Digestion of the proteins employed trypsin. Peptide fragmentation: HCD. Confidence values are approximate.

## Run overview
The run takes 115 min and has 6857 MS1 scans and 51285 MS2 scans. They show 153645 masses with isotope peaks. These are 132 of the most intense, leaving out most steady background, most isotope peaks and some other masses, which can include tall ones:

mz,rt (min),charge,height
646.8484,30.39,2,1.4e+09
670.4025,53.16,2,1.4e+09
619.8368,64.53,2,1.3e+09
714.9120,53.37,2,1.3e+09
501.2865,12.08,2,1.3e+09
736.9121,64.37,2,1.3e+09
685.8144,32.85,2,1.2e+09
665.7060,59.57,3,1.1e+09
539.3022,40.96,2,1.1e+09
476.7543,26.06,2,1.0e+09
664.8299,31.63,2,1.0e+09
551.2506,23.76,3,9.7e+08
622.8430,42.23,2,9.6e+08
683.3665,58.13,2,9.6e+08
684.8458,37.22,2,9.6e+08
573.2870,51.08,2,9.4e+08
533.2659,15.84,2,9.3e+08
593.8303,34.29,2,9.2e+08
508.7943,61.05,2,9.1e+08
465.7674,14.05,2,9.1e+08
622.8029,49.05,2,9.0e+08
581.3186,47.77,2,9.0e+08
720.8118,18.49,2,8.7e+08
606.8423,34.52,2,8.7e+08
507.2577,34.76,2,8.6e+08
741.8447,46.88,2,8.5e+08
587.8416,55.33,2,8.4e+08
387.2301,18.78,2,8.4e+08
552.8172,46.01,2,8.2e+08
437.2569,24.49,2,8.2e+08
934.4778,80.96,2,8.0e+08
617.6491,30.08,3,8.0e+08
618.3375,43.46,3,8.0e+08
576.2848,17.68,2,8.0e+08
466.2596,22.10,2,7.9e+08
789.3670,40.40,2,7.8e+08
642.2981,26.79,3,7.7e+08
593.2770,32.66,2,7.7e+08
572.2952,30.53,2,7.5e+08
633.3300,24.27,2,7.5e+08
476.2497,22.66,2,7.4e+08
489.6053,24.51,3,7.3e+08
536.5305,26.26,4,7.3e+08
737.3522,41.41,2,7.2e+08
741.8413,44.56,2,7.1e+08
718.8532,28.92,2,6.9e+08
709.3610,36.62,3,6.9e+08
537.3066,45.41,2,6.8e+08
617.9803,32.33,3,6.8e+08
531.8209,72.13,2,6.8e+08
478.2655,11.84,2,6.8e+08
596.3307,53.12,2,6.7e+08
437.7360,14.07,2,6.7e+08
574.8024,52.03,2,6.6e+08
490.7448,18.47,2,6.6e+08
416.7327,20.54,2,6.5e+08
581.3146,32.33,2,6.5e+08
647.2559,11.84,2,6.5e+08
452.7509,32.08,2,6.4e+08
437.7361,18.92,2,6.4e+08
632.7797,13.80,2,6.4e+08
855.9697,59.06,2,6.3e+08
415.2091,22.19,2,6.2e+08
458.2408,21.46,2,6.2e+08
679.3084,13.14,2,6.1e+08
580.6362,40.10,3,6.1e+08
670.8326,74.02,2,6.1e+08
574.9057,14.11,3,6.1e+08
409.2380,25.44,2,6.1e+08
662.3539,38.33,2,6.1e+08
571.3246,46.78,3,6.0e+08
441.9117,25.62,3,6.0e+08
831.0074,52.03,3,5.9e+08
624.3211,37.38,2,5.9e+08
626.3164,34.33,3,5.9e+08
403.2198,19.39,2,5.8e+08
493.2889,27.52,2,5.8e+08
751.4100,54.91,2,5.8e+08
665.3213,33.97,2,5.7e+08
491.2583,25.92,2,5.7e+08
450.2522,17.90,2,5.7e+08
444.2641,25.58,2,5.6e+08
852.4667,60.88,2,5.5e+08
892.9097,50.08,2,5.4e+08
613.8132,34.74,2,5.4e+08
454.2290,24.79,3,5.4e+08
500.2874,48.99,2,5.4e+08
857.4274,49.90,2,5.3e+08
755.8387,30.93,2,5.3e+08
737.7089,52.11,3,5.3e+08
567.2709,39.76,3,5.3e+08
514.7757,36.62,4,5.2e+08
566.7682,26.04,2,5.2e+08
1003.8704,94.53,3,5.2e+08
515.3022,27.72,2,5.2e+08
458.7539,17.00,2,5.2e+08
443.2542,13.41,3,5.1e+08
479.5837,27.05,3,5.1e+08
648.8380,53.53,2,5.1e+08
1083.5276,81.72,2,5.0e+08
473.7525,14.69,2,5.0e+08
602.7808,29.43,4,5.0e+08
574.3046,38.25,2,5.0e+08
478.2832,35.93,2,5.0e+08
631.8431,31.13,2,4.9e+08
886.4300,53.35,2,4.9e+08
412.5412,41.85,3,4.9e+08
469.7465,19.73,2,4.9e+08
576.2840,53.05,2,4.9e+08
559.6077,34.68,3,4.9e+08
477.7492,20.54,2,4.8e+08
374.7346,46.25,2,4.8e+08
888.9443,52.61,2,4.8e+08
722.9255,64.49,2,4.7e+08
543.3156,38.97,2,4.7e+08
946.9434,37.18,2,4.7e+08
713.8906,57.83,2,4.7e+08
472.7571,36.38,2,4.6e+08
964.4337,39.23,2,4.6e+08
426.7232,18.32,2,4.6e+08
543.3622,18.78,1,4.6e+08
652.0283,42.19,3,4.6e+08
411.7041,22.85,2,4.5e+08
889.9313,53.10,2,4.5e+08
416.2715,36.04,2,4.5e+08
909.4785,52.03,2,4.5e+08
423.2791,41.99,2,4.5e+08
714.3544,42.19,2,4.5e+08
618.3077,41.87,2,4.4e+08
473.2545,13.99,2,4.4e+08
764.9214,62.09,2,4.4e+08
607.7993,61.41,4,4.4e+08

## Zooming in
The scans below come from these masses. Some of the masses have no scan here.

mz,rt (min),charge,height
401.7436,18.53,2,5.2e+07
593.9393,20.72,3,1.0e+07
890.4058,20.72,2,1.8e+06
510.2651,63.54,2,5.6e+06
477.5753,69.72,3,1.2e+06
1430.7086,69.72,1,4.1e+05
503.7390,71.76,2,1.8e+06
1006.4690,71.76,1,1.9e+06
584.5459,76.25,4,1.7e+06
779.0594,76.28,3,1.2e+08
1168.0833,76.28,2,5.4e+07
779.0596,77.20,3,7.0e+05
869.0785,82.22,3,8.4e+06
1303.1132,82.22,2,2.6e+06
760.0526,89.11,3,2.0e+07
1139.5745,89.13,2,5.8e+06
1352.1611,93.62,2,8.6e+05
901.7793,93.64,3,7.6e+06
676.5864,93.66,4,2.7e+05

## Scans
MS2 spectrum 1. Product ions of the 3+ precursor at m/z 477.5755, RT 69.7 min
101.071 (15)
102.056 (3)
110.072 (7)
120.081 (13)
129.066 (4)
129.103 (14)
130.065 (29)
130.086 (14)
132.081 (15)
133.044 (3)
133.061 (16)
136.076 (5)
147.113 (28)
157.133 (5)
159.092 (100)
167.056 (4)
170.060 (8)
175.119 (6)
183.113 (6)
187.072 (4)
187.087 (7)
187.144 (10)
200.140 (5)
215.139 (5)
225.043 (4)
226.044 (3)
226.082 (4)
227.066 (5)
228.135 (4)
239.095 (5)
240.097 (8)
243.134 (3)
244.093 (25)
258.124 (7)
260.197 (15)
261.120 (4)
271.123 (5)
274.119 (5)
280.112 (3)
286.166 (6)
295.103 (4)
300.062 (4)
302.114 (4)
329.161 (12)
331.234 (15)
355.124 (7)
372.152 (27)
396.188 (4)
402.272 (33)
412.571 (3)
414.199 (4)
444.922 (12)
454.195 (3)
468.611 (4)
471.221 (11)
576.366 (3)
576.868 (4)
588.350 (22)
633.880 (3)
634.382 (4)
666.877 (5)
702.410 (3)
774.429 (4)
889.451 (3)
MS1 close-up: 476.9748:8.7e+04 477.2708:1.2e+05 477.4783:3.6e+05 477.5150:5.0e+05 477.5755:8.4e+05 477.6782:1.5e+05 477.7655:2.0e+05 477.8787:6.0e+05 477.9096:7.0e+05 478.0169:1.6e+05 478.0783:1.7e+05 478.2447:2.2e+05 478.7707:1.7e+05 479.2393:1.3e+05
Peaks accounted for: 101.071 immonium Q | 129.103 y1-H2O | 130.086 y1-NH3 | 147.113 y1 | 159.092 immonium W | 187.072 AD internal | 200.140 QV-CO internal | 226.082 b2-H2O | 227.066 b2-NH3 | 228.135 QV internal | 244.093 b2 | 258.124 WA internal | 260.197 y2 | 274.119 DW-CO internal | 286.166 y5-NH3(2+) | 302.114 DW internal | 329.161 WAA internal | 331.234 y3 | 355.124 b3-NH3 | 372.152 b3 | 402.272 y4 | 414.199 QVAD internal | 454.195 b4-NH3 | 471.221 b4 | 588.350 y5 | 774.429 y6 | 889.451 y7
ID: DQQVADWWAALK, secure

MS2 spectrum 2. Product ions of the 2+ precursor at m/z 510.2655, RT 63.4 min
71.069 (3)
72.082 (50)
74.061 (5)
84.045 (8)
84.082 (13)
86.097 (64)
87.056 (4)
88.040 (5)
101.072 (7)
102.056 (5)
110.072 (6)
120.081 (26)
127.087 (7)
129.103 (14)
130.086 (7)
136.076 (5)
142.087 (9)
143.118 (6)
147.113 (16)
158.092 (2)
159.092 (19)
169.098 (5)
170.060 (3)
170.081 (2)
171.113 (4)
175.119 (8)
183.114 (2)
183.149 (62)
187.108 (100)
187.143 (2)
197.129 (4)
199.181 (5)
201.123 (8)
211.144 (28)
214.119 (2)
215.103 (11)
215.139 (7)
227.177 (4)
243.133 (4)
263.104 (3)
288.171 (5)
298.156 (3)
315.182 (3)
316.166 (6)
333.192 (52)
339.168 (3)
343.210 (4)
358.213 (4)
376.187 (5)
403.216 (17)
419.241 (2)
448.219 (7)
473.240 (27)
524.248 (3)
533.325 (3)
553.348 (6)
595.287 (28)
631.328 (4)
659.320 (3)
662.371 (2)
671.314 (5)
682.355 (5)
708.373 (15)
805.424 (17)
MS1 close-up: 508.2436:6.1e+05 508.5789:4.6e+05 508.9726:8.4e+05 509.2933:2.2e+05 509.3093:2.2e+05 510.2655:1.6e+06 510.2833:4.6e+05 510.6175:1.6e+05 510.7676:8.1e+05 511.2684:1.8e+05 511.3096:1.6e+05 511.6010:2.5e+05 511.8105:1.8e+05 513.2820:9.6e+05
Peaks accounted for: 72.082 immonium V | 84.082 immonium K-NH3 | 86.097 immonium L/I | 88.040 a1 | 120.081 immonium F | 129.103 y1-H2O | 130.086 y1-NH3 | 147.113 y1 | 159.092 immonium W | 183.149 PI-CO internal | 187.108 a2 | 197.129 VP internal | 211.144 PI internal | 215.103 b2 | 263.104 FD internal | 315.182 y2-H2O | 316.166 y2-NH3 | 333.192 y2 | 358.213 PIF internal | 376.187 IFD internal | 403.216 y6(2+) | 448.219 y3 | 473.240 PIFD internal | 595.287 y4 | 659.320 PIFDW internal | 708.373 y5 | 805.424 y6
ID: DVPIFDWK, secure

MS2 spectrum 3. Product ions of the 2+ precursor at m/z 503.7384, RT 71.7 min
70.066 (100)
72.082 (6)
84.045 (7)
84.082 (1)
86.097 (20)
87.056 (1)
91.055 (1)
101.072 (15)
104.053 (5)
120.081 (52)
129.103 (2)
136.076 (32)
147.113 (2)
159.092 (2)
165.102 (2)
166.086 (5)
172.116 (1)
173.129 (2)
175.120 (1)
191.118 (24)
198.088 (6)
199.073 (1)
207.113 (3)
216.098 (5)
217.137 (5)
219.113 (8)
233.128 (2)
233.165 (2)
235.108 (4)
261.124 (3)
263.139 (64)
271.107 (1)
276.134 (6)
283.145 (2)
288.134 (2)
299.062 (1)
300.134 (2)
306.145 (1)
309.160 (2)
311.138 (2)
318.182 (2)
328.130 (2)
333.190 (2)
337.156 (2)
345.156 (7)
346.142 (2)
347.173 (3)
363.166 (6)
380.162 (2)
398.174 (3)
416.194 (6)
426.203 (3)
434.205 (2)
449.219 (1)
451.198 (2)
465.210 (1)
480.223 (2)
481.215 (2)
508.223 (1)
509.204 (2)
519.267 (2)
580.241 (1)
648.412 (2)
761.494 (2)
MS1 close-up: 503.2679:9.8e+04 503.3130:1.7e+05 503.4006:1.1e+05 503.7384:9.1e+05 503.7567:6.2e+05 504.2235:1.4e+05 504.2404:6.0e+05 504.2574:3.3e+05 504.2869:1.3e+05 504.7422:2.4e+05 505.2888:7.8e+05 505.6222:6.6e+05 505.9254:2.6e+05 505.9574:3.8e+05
Peaks accounted for: 70.066 immonium P | 84.045 immonium Q-NH3 | 101.072 immonium Q | 120.081 immonium F | 136.076 immonium Y | 166.086 y1 | 191.118 a2 | 198.088 QS-H2O internal | 207.113 SF-CO internal | 216.098 QS internal | 219.113 b2 | 233.128 YP-CO internal | 235.108 SF internal | 261.124 YP internal | 263.139 y2 | 276.134 FQ internal | 283.145 FY-CO internal | 311.138 FY internal | 345.156 FQS-H2O internal | 347.173 b3 | 363.166 FQS internal | 380.162 SFY-H2O internal | 398.174 SFY internal | 416.194 b4-H2O | 426.203 y3 | 434.205 b4
ID: AFQSFYPF, secure

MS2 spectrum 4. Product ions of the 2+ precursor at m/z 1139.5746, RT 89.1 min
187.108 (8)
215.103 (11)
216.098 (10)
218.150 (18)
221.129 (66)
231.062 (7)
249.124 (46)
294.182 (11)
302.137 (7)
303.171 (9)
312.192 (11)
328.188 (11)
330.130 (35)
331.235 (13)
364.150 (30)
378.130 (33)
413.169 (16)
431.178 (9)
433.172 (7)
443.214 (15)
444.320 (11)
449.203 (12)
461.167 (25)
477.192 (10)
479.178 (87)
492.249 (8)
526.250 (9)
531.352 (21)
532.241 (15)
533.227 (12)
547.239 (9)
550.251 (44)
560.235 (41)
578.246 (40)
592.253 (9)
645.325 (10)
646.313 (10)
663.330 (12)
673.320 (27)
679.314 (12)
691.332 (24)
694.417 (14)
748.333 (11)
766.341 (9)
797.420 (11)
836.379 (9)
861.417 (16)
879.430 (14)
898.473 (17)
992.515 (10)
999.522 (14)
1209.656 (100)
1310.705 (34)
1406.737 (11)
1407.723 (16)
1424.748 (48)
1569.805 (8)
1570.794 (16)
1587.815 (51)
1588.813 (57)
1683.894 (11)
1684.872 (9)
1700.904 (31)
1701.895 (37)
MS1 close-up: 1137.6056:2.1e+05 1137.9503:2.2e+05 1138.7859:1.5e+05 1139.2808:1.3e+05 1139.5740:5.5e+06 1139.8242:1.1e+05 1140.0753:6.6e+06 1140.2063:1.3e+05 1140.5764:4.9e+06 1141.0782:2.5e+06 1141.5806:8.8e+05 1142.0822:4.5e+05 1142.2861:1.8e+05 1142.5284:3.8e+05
Peaks accounted for: 187.108 DV-CO internal | 215.103 DV internal | 216.098 NT internal | 218.150 y2 | 221.129 a2 | 231.062 DD internal | 249.124 b2 | 294.182 TPL-H2O internal | 312.192 TPL internal | 328.188 DVL internal | 330.130 DDV internal | 331.235 y3 | 364.150 b3 | 378.130 FDD internal | 443.214 DDVL internal | 444.320 y4 | 461.167 b4-H2O | 479.178 b4 | 492.249 LYNT internal | 531.352 y5 | 550.251 a5 | 560.235 b5-H2O | 578.246 b5 | 673.320 b6-H2O | 679.314 PLTTCY internal | 691.332 b6 | 694.417 y6 | 797.420 y7 | 836.379 b7-H2O | 898.473 y8 | 999.522 y9 | 1209.656 y11 | 1310.705 y12 | 1406.737 y13-H2O | 1407.723 y13-NH3 | 1424.748 y13 | 1569.805 y14-H2O | 1570.794 y14-NH3 | 1587.815 y14 | 1588.813 y14 13C | 1700.904 y15 | 1701.895 y15 13C
ID: TFDDVLYNTPLTTCYSLIAK, secure

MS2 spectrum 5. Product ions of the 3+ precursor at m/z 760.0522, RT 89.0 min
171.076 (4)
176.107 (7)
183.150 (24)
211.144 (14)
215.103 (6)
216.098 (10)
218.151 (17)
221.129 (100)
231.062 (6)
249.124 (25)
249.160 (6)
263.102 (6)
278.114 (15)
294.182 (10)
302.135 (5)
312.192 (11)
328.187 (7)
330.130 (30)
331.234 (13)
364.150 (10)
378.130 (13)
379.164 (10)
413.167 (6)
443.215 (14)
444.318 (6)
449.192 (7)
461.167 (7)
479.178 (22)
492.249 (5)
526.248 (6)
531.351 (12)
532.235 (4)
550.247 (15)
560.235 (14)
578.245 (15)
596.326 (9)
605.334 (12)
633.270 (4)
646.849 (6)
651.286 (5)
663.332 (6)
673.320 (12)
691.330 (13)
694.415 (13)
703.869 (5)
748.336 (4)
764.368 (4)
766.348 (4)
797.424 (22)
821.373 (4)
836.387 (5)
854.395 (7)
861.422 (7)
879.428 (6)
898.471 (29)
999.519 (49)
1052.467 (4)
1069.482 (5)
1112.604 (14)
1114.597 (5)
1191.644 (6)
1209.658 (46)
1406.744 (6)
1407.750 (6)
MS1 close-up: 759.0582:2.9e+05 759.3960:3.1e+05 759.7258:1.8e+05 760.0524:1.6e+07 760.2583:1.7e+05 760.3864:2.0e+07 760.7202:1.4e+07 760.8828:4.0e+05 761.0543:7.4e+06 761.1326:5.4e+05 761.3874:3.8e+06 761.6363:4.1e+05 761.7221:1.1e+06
The same neutral mass as scan 4, at another charge and at about the same time. Shared peaks include that scan's y3, y4, y5, y6, y7, y8, y9 and y11.
Peaks accounted for: 183.150 PL-CO internal | 211.144 PL internal | 215.103 DV internal | 216.098 NT internal | 218.151 y2 | 221.129 a2 | 231.062 DD internal | 249.124 b2 | 263.102 FD internal | 278.114 YN internal | 294.182 TPL-H2O internal | 312.192 TPL internal | 328.187 DVL internal | 330.130 DDV internal | 331.234 y3 | 364.150 b3 | 378.130 FDD internal | 379.164 YNT internal | 443.215 DDVL internal | 444.318 y4 | 461.167 b4-H2O | 479.178 b4 | 492.249 LYNT internal | 531.351 y5 | 560.235 b5-H2O | 578.245 b5 | 596.326 y11-H2O(2+) | 605.334 y11(2+) | 646.849 y12-H2O(2+) | 663.332 a6 | 673.320 b6-H2O | 691.330 b6 | 694.415 y6 | 703.869 y13-H2O(2+) | 797.424 y7 | 836.387 b7-H2O | 854.395 b7 | 898.471 y8 | 999.519 y9 | 1052.467 b9-NH3 | 1069.482 b9 | 1112.604 y10 | 1191.644 y11-H2O | 1209.658 y11 | 1406.744 y13-H2O | 1407.750 y13-H2O 13C
ID: TFDDVLYNTPLTTCYSLIAK, secure

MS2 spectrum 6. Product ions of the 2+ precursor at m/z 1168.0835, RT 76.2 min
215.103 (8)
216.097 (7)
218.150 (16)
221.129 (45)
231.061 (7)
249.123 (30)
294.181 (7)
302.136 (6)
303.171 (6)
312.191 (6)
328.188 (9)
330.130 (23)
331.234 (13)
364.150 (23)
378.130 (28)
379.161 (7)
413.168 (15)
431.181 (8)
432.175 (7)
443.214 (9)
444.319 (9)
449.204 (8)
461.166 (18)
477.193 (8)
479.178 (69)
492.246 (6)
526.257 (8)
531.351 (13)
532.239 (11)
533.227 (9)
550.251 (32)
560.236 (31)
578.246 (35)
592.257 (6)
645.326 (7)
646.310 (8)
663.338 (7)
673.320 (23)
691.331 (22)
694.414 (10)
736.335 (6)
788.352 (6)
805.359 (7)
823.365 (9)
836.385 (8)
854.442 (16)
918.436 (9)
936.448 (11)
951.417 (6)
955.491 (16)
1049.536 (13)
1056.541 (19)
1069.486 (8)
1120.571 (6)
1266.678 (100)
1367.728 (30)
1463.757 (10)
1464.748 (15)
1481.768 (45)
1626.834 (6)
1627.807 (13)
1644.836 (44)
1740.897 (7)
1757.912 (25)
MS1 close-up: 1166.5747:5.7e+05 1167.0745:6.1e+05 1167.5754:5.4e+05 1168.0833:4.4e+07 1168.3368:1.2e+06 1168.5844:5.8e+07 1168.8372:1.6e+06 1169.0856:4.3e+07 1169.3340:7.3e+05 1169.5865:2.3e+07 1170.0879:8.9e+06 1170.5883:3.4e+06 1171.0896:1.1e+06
Relative to scan 5, this peptide measures about 57.02 Da heavier. Shared peaks include scan 5's b5, b6, b9, y2, y3, y4, y5 and y6. Shifted by that mass: scan 5's y7 to 854.442, y8 to 955.491, y9 to 1056.541, y11 to 1266.678.
Peaks accounted for: 215.103 DV internal | 216.097 NT internal | 218.150 y2 | 221.129 a2 | 231.061 DD internal | 249.123 b2 | 294.181 TPL-H2O internal | 312.191 TPL internal | 328.188 DVL internal | 330.130 DDV internal | 331.234 y3 | 364.150 b3 | 378.130 FDD internal | 379.161 YNT internal | 443.214 DDVL internal | 444.319 y4 | 461.166 b4-H2O | 479.178 b4 | 492.246 LYNT internal | 531.351 y5 | 550.251 a5 | 560.236 b5-H2O | 578.246 b5 | 663.338 a6 | 673.320 b6-H2O | 691.331 b6 | 694.414 y6 | 736.335 PLTTC[+57.0215]Y internal | 836.385 b7-H2O | 854.442 y7 | 951.417 b8-NH3 | 955.491 y8 | 1056.541 y9 | 1069.486 b9 | 1266.678 y11 | 1367.728 y12 | 1463.757 y13-H2O | 1464.748 y13-NH3 | 1481.768 y13 | 1626.834 y14-H2O | 1627.807 y14-NH3 | 1644.836 y14 | 1740.897 y15-NH3 | 1757.912 y15
ID: TFDDVLYNTPLTTC[+57.0215]YSLIAK, secure

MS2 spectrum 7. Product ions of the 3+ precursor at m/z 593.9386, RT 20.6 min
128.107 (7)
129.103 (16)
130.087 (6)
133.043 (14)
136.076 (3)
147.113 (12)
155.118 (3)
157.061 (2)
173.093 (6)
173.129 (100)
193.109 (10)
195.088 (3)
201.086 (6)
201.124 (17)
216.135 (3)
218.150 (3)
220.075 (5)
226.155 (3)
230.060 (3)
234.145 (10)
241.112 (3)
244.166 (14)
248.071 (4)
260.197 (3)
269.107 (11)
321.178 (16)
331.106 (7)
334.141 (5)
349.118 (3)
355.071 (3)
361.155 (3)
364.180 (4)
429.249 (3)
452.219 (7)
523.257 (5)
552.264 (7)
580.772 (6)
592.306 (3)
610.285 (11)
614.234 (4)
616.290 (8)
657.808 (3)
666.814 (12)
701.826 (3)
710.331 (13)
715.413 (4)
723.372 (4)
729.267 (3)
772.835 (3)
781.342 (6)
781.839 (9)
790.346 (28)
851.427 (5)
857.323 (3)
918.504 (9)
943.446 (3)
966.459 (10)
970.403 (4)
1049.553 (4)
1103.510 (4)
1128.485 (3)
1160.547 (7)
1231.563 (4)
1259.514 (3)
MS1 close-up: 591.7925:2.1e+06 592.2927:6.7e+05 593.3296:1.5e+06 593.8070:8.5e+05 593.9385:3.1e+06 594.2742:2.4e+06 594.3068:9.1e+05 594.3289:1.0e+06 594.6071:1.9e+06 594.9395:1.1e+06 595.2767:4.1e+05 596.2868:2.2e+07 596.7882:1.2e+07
Peaks accounted for: 129.103 y1-H2O | 130.087 y1-NH3 | 133.043 immonium C(cam) | 147.113 y1 | 173.093 TA internal | 173.129 a2 | 195.088 GH internal | 201.124 b2 | 216.135 y2-H2O | 220.075 C[+57.0215]S-CO internal | 230.060 C[+57.0215]S-H2O internal | 234.145 y2 | 248.071 C[+57.0215]S internal | 321.178 y3 | 331.106 C[+57.0215]ST-H2O internal | 349.118 C[+57.0215]ST internal | 361.155 b3 | 452.219 y4 | 523.257 y5 | 552.264 y10(2+) | 580.772 y11(2+) | 610.285 y6 | 616.290 y12(2+) | 657.808 y13-H2O(2+) | 666.814 y13(2+) | 710.331 y14(2+) | 723.372 y7 | 781.342 y15-H2O(2+) | 781.839 y15-NH3(2+) | 790.346 y15(2+) | 851.427 y8 | 966.459 y9 | 1103.510 y10 | 1160.547 y11 | 1231.563 y12
ID: TVC[+57.0215]STAGHDQLSAMSSK, secure
Probably co-isolated: HMLNVYGQPK, charge 2, m/z 593.81; its peaks: 244.166 y2 | 269.107 b2 | 429.249 y4 | 592.306 y5 | 918.504 y8 | 943.446 b8

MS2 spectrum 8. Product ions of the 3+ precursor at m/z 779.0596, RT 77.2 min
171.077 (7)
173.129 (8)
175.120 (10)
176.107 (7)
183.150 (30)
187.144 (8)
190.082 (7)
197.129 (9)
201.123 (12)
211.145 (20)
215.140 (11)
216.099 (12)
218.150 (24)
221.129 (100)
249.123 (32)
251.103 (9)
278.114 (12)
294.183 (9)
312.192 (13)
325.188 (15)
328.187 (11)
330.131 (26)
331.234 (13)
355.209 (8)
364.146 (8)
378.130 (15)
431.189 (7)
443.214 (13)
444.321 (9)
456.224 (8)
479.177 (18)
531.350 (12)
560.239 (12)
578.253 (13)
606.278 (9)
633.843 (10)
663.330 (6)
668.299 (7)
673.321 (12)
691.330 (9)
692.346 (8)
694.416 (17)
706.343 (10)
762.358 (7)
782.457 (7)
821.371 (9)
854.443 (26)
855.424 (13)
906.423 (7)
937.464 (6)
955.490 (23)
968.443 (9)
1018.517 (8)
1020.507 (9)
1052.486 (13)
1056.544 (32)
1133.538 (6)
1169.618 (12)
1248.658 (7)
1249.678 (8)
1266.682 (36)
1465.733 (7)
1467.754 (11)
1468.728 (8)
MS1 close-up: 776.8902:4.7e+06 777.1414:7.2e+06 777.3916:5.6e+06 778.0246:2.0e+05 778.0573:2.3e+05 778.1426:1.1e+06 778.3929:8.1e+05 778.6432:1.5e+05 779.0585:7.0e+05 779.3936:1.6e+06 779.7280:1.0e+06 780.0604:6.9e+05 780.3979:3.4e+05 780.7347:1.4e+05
Same neutral mass as scan 6, in a different charge state. Recurring here: that scan's y3, y4, y5, y6, y7, y8, y9 and y11.
Peaks accounted for: 183.150 PL-CO internal | 187.144 LT-CO internal | 197.129 LT-H2O internal | 201.123 y2-NH3 | 211.145 PL internal | 215.140 LT internal | 216.099 NT internal | 218.150 y2 | 221.129 a2 | 249.123 b2 | 251.103 YS internal | 278.114 YN internal | 294.183 TPL-H2O internal | 312.192 TPL internal | 328.187 DVL internal | 330.131 DDV internal | 331.234 y3 | 364.146 b3 | 378.130 FDD internal | 443.214 DDVL internal | 444.321 y4 | 479.177 b4 | 531.350 y5 | 560.239 b5-H2O | 578.253 b5 | 633.843 y11(2+) | 673.321 b6-H2O | 691.330 b6 | 694.416 y6 | 854.443 y7 | 955.490 y8 | 968.443 b8 | 1056.544 y9 | 1169.618 y10 | 1248.658 y11-H2O | 1266.682 y11
ID: TFDDVLYNTPLTTC[+57.0215]YSLIAK, secure

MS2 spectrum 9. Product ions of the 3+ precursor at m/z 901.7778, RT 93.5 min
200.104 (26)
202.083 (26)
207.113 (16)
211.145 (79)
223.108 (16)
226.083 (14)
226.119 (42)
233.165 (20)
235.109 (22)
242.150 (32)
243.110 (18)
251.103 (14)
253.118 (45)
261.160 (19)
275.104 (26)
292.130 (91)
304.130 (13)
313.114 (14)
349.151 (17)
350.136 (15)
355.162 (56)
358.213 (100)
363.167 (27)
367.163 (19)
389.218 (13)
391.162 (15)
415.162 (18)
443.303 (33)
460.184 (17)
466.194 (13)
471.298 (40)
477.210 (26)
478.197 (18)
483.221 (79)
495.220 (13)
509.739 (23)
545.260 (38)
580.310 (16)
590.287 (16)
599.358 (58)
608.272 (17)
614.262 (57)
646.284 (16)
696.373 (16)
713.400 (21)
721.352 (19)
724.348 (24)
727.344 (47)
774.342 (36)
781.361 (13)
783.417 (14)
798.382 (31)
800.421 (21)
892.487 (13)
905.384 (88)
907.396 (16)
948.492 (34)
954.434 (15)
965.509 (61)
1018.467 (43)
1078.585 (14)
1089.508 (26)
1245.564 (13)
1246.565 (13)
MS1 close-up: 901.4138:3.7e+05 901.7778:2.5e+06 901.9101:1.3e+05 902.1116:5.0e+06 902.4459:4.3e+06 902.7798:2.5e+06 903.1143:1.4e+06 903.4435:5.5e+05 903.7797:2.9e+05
Peaks accounted for: 235.109 y2-H2O | 253.118 y2 | 275.104 b2-NH3 | 292.130 b2 | 349.151 y3-H2O | 350.136 y3-NH3 | 355.162 PQE internal | 358.213 PLF internal | 363.167 YAQ internal | 367.163 y3 | 389.218 FLQ internal | 471.298 LPLF internal | 477.210 y4-H2O | 478.197 y4-NH3 | 483.221 QPQE internal | 495.220 y4 | 599.358 PLFLQ internal | 614.262 PQEQM internal | 646.284 b5 | 713.400 PLFLQN internal | 727.344 PQEQMI internal | 774.342 b6 | 905.384 b7 | 948.492 y8-NH3 | 965.509 y8 | 1018.467 b8 | 1078.585 y9 | 1089.508 b9 | 1245.564 b11-H2O | 1246.565 b11-H2O 13C
ID: YQPQEQMIASSYAQLPLFLQNSF, secure

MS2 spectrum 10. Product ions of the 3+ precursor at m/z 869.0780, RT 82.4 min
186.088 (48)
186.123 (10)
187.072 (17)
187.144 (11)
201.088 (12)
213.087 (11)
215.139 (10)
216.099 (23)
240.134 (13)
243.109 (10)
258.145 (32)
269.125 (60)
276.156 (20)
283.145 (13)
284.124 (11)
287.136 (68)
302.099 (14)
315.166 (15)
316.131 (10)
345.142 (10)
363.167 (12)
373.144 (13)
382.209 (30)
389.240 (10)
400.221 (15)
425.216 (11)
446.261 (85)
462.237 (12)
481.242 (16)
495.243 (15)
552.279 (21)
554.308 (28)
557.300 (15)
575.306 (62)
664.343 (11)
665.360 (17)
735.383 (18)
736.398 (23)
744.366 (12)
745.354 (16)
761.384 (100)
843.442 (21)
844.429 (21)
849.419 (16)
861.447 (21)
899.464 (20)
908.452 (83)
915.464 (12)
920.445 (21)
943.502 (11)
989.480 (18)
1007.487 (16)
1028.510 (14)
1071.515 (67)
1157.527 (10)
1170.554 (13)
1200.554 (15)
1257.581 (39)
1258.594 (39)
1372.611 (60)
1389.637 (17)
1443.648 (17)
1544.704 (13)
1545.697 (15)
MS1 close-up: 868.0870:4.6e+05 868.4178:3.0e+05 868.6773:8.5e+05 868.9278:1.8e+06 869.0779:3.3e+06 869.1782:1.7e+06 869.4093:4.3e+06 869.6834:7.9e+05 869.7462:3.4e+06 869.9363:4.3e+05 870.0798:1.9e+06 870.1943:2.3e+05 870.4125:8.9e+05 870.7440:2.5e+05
Peaks accounted for: 186.088 b2 | 187.072 AD internal | 187.144 TI-CO internal | 201.088 AE internal | 215.139 TI internal | 216.099 NT internal | 258.145 y2-H2O | 269.125 b3-H2O | 276.156 y2 | 287.136 b3 | 302.099 DGE internal | 315.166 TNV internal | 316.131 WE internal | 345.142 TADG internal | 363.167 FTN internal | 382.209 b4-H2O | 389.240 y3 | 400.221 b4 | 446.261 y4 | 462.237 FTNV internal | 557.300 y5-H2O | 575.306 y5 | 744.366 b7-H2O | 745.354 b7-NH3 | 761.384 y6 | 843.442 b8-H2O | 844.429 b8-NH3 | 861.447 b8 | 908.452 y7 | 915.464 b9-NH3 | 1071.515 y8 | 1200.554 y9 | 1257.581 y10 | 1258.594 y22-H2O(2+) | 1372.611 y11 | 1443.648 y12 | 1544.704 y13 | 1545.697 y13 13C
ID: ANTIFTNVAETADGEYFWEGLEK, secure

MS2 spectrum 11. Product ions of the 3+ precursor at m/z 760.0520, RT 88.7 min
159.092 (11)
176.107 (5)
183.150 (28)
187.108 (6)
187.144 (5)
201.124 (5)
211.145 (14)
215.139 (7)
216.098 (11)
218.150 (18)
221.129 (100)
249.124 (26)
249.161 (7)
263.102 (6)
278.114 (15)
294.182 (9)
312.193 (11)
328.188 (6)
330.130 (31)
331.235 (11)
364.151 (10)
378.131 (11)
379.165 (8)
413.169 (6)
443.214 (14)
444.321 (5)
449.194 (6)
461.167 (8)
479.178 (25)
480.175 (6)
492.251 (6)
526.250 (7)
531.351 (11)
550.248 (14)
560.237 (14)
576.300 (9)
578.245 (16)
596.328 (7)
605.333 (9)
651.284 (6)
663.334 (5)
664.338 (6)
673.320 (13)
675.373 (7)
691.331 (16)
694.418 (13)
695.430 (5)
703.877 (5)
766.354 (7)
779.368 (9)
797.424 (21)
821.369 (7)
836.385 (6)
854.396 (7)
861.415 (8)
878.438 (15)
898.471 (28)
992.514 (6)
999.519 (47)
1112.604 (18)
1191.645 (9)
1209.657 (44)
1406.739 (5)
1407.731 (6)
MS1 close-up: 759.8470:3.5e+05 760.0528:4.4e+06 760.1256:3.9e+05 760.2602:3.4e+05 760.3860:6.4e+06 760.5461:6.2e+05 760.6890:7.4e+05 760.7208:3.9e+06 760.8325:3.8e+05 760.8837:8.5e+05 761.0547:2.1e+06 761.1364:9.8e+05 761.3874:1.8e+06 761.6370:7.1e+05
Same neutral mass as scan 4, at another charge and at about the same time. Shared peaks include that scan's y3, y4, y5, y6, y7, y8, y9 and y11.
Peaks accounted for: 183.150 PL-CO internal | 187.144 LT-CO internal | 201.124 y2-NH3 | 211.145 PL internal | 215.139 LT internal | 216.098 NT internal | 218.150 y2 | 221.129 a2 | 249.124 b2 | 263.102 FD internal | 278.114 YN internal | 294.182 TPL-H2O internal | 312.193 TPL internal | 328.188 DVL internal | 330.130 DDV internal | 331.235 y3 | 364.151 b3 | 378.131 FDD internal | 379.165 YNT internal | 443.214 DDVL internal | 444.321 y4 | 461.167 b4-H2O | 479.178 b4 | 531.351 y5 | 560.237 b5-H2O | 578.245 b5 | 596.328 y11-H2O(2+) | 605.333 y11(2+) | 663.334 a6 | 673.320 b6-H2O | 691.331 b6 | 694.418 y6 | 703.877 y13-H2O(2+) | 797.424 y7 | 836.385 b7-H2O | 854.396 b7 | 898.471 y8 | 999.519 y9 | 1112.604 y10 | 1191.645 y11-H2O | 1209.657 y11 | 1406.739 y13-H2O | 1407.731 y13-NH3
ID: TFDDVLYNTPLTTCYSLIAK, secure

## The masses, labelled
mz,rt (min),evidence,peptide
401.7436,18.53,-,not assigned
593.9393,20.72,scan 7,TVC[+57.0215]STAGHDQLSAMSSK
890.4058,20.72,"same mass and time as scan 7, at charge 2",TVC[+57.0215]STAGHDQLSAMSSK
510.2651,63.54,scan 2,DVPIFDWK
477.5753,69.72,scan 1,DQQVADWWAALK
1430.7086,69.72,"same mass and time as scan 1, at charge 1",DQQVADWWAALK
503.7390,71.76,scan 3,AFQSFYPF
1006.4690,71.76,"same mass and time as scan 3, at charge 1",AFQSFYPF
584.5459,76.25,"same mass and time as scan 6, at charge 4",TFDDVLYNTPLTTC[+57.0215]YSLIAK
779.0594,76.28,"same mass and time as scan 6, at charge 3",TFDDVLYNTPLTTC[+57.0215]YSLIAK
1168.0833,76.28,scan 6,TFDDVLYNTPLTTC[+57.0215]YSLIAK
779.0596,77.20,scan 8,TFDDVLYNTPLTTC[+57.0215]YSLIAK
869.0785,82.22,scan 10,ANTIFTNVAETADGEYFWEGLEK
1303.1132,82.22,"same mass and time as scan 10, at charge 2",ANTIFTNVAETADGEYFWEGLEK
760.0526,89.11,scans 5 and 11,TFDDVLYNTPLTTCYSLIAK
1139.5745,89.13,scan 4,TFDDVLYNTPLTTCYSLIAK
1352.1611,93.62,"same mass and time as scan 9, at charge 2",YQPQEQMIASSYAQLPLFLQNSF
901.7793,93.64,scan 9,YQPQEQMIASSYAQLPLFLQNSF
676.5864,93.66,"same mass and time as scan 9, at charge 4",YQPQEQMIASSYAQLPLFLQNSF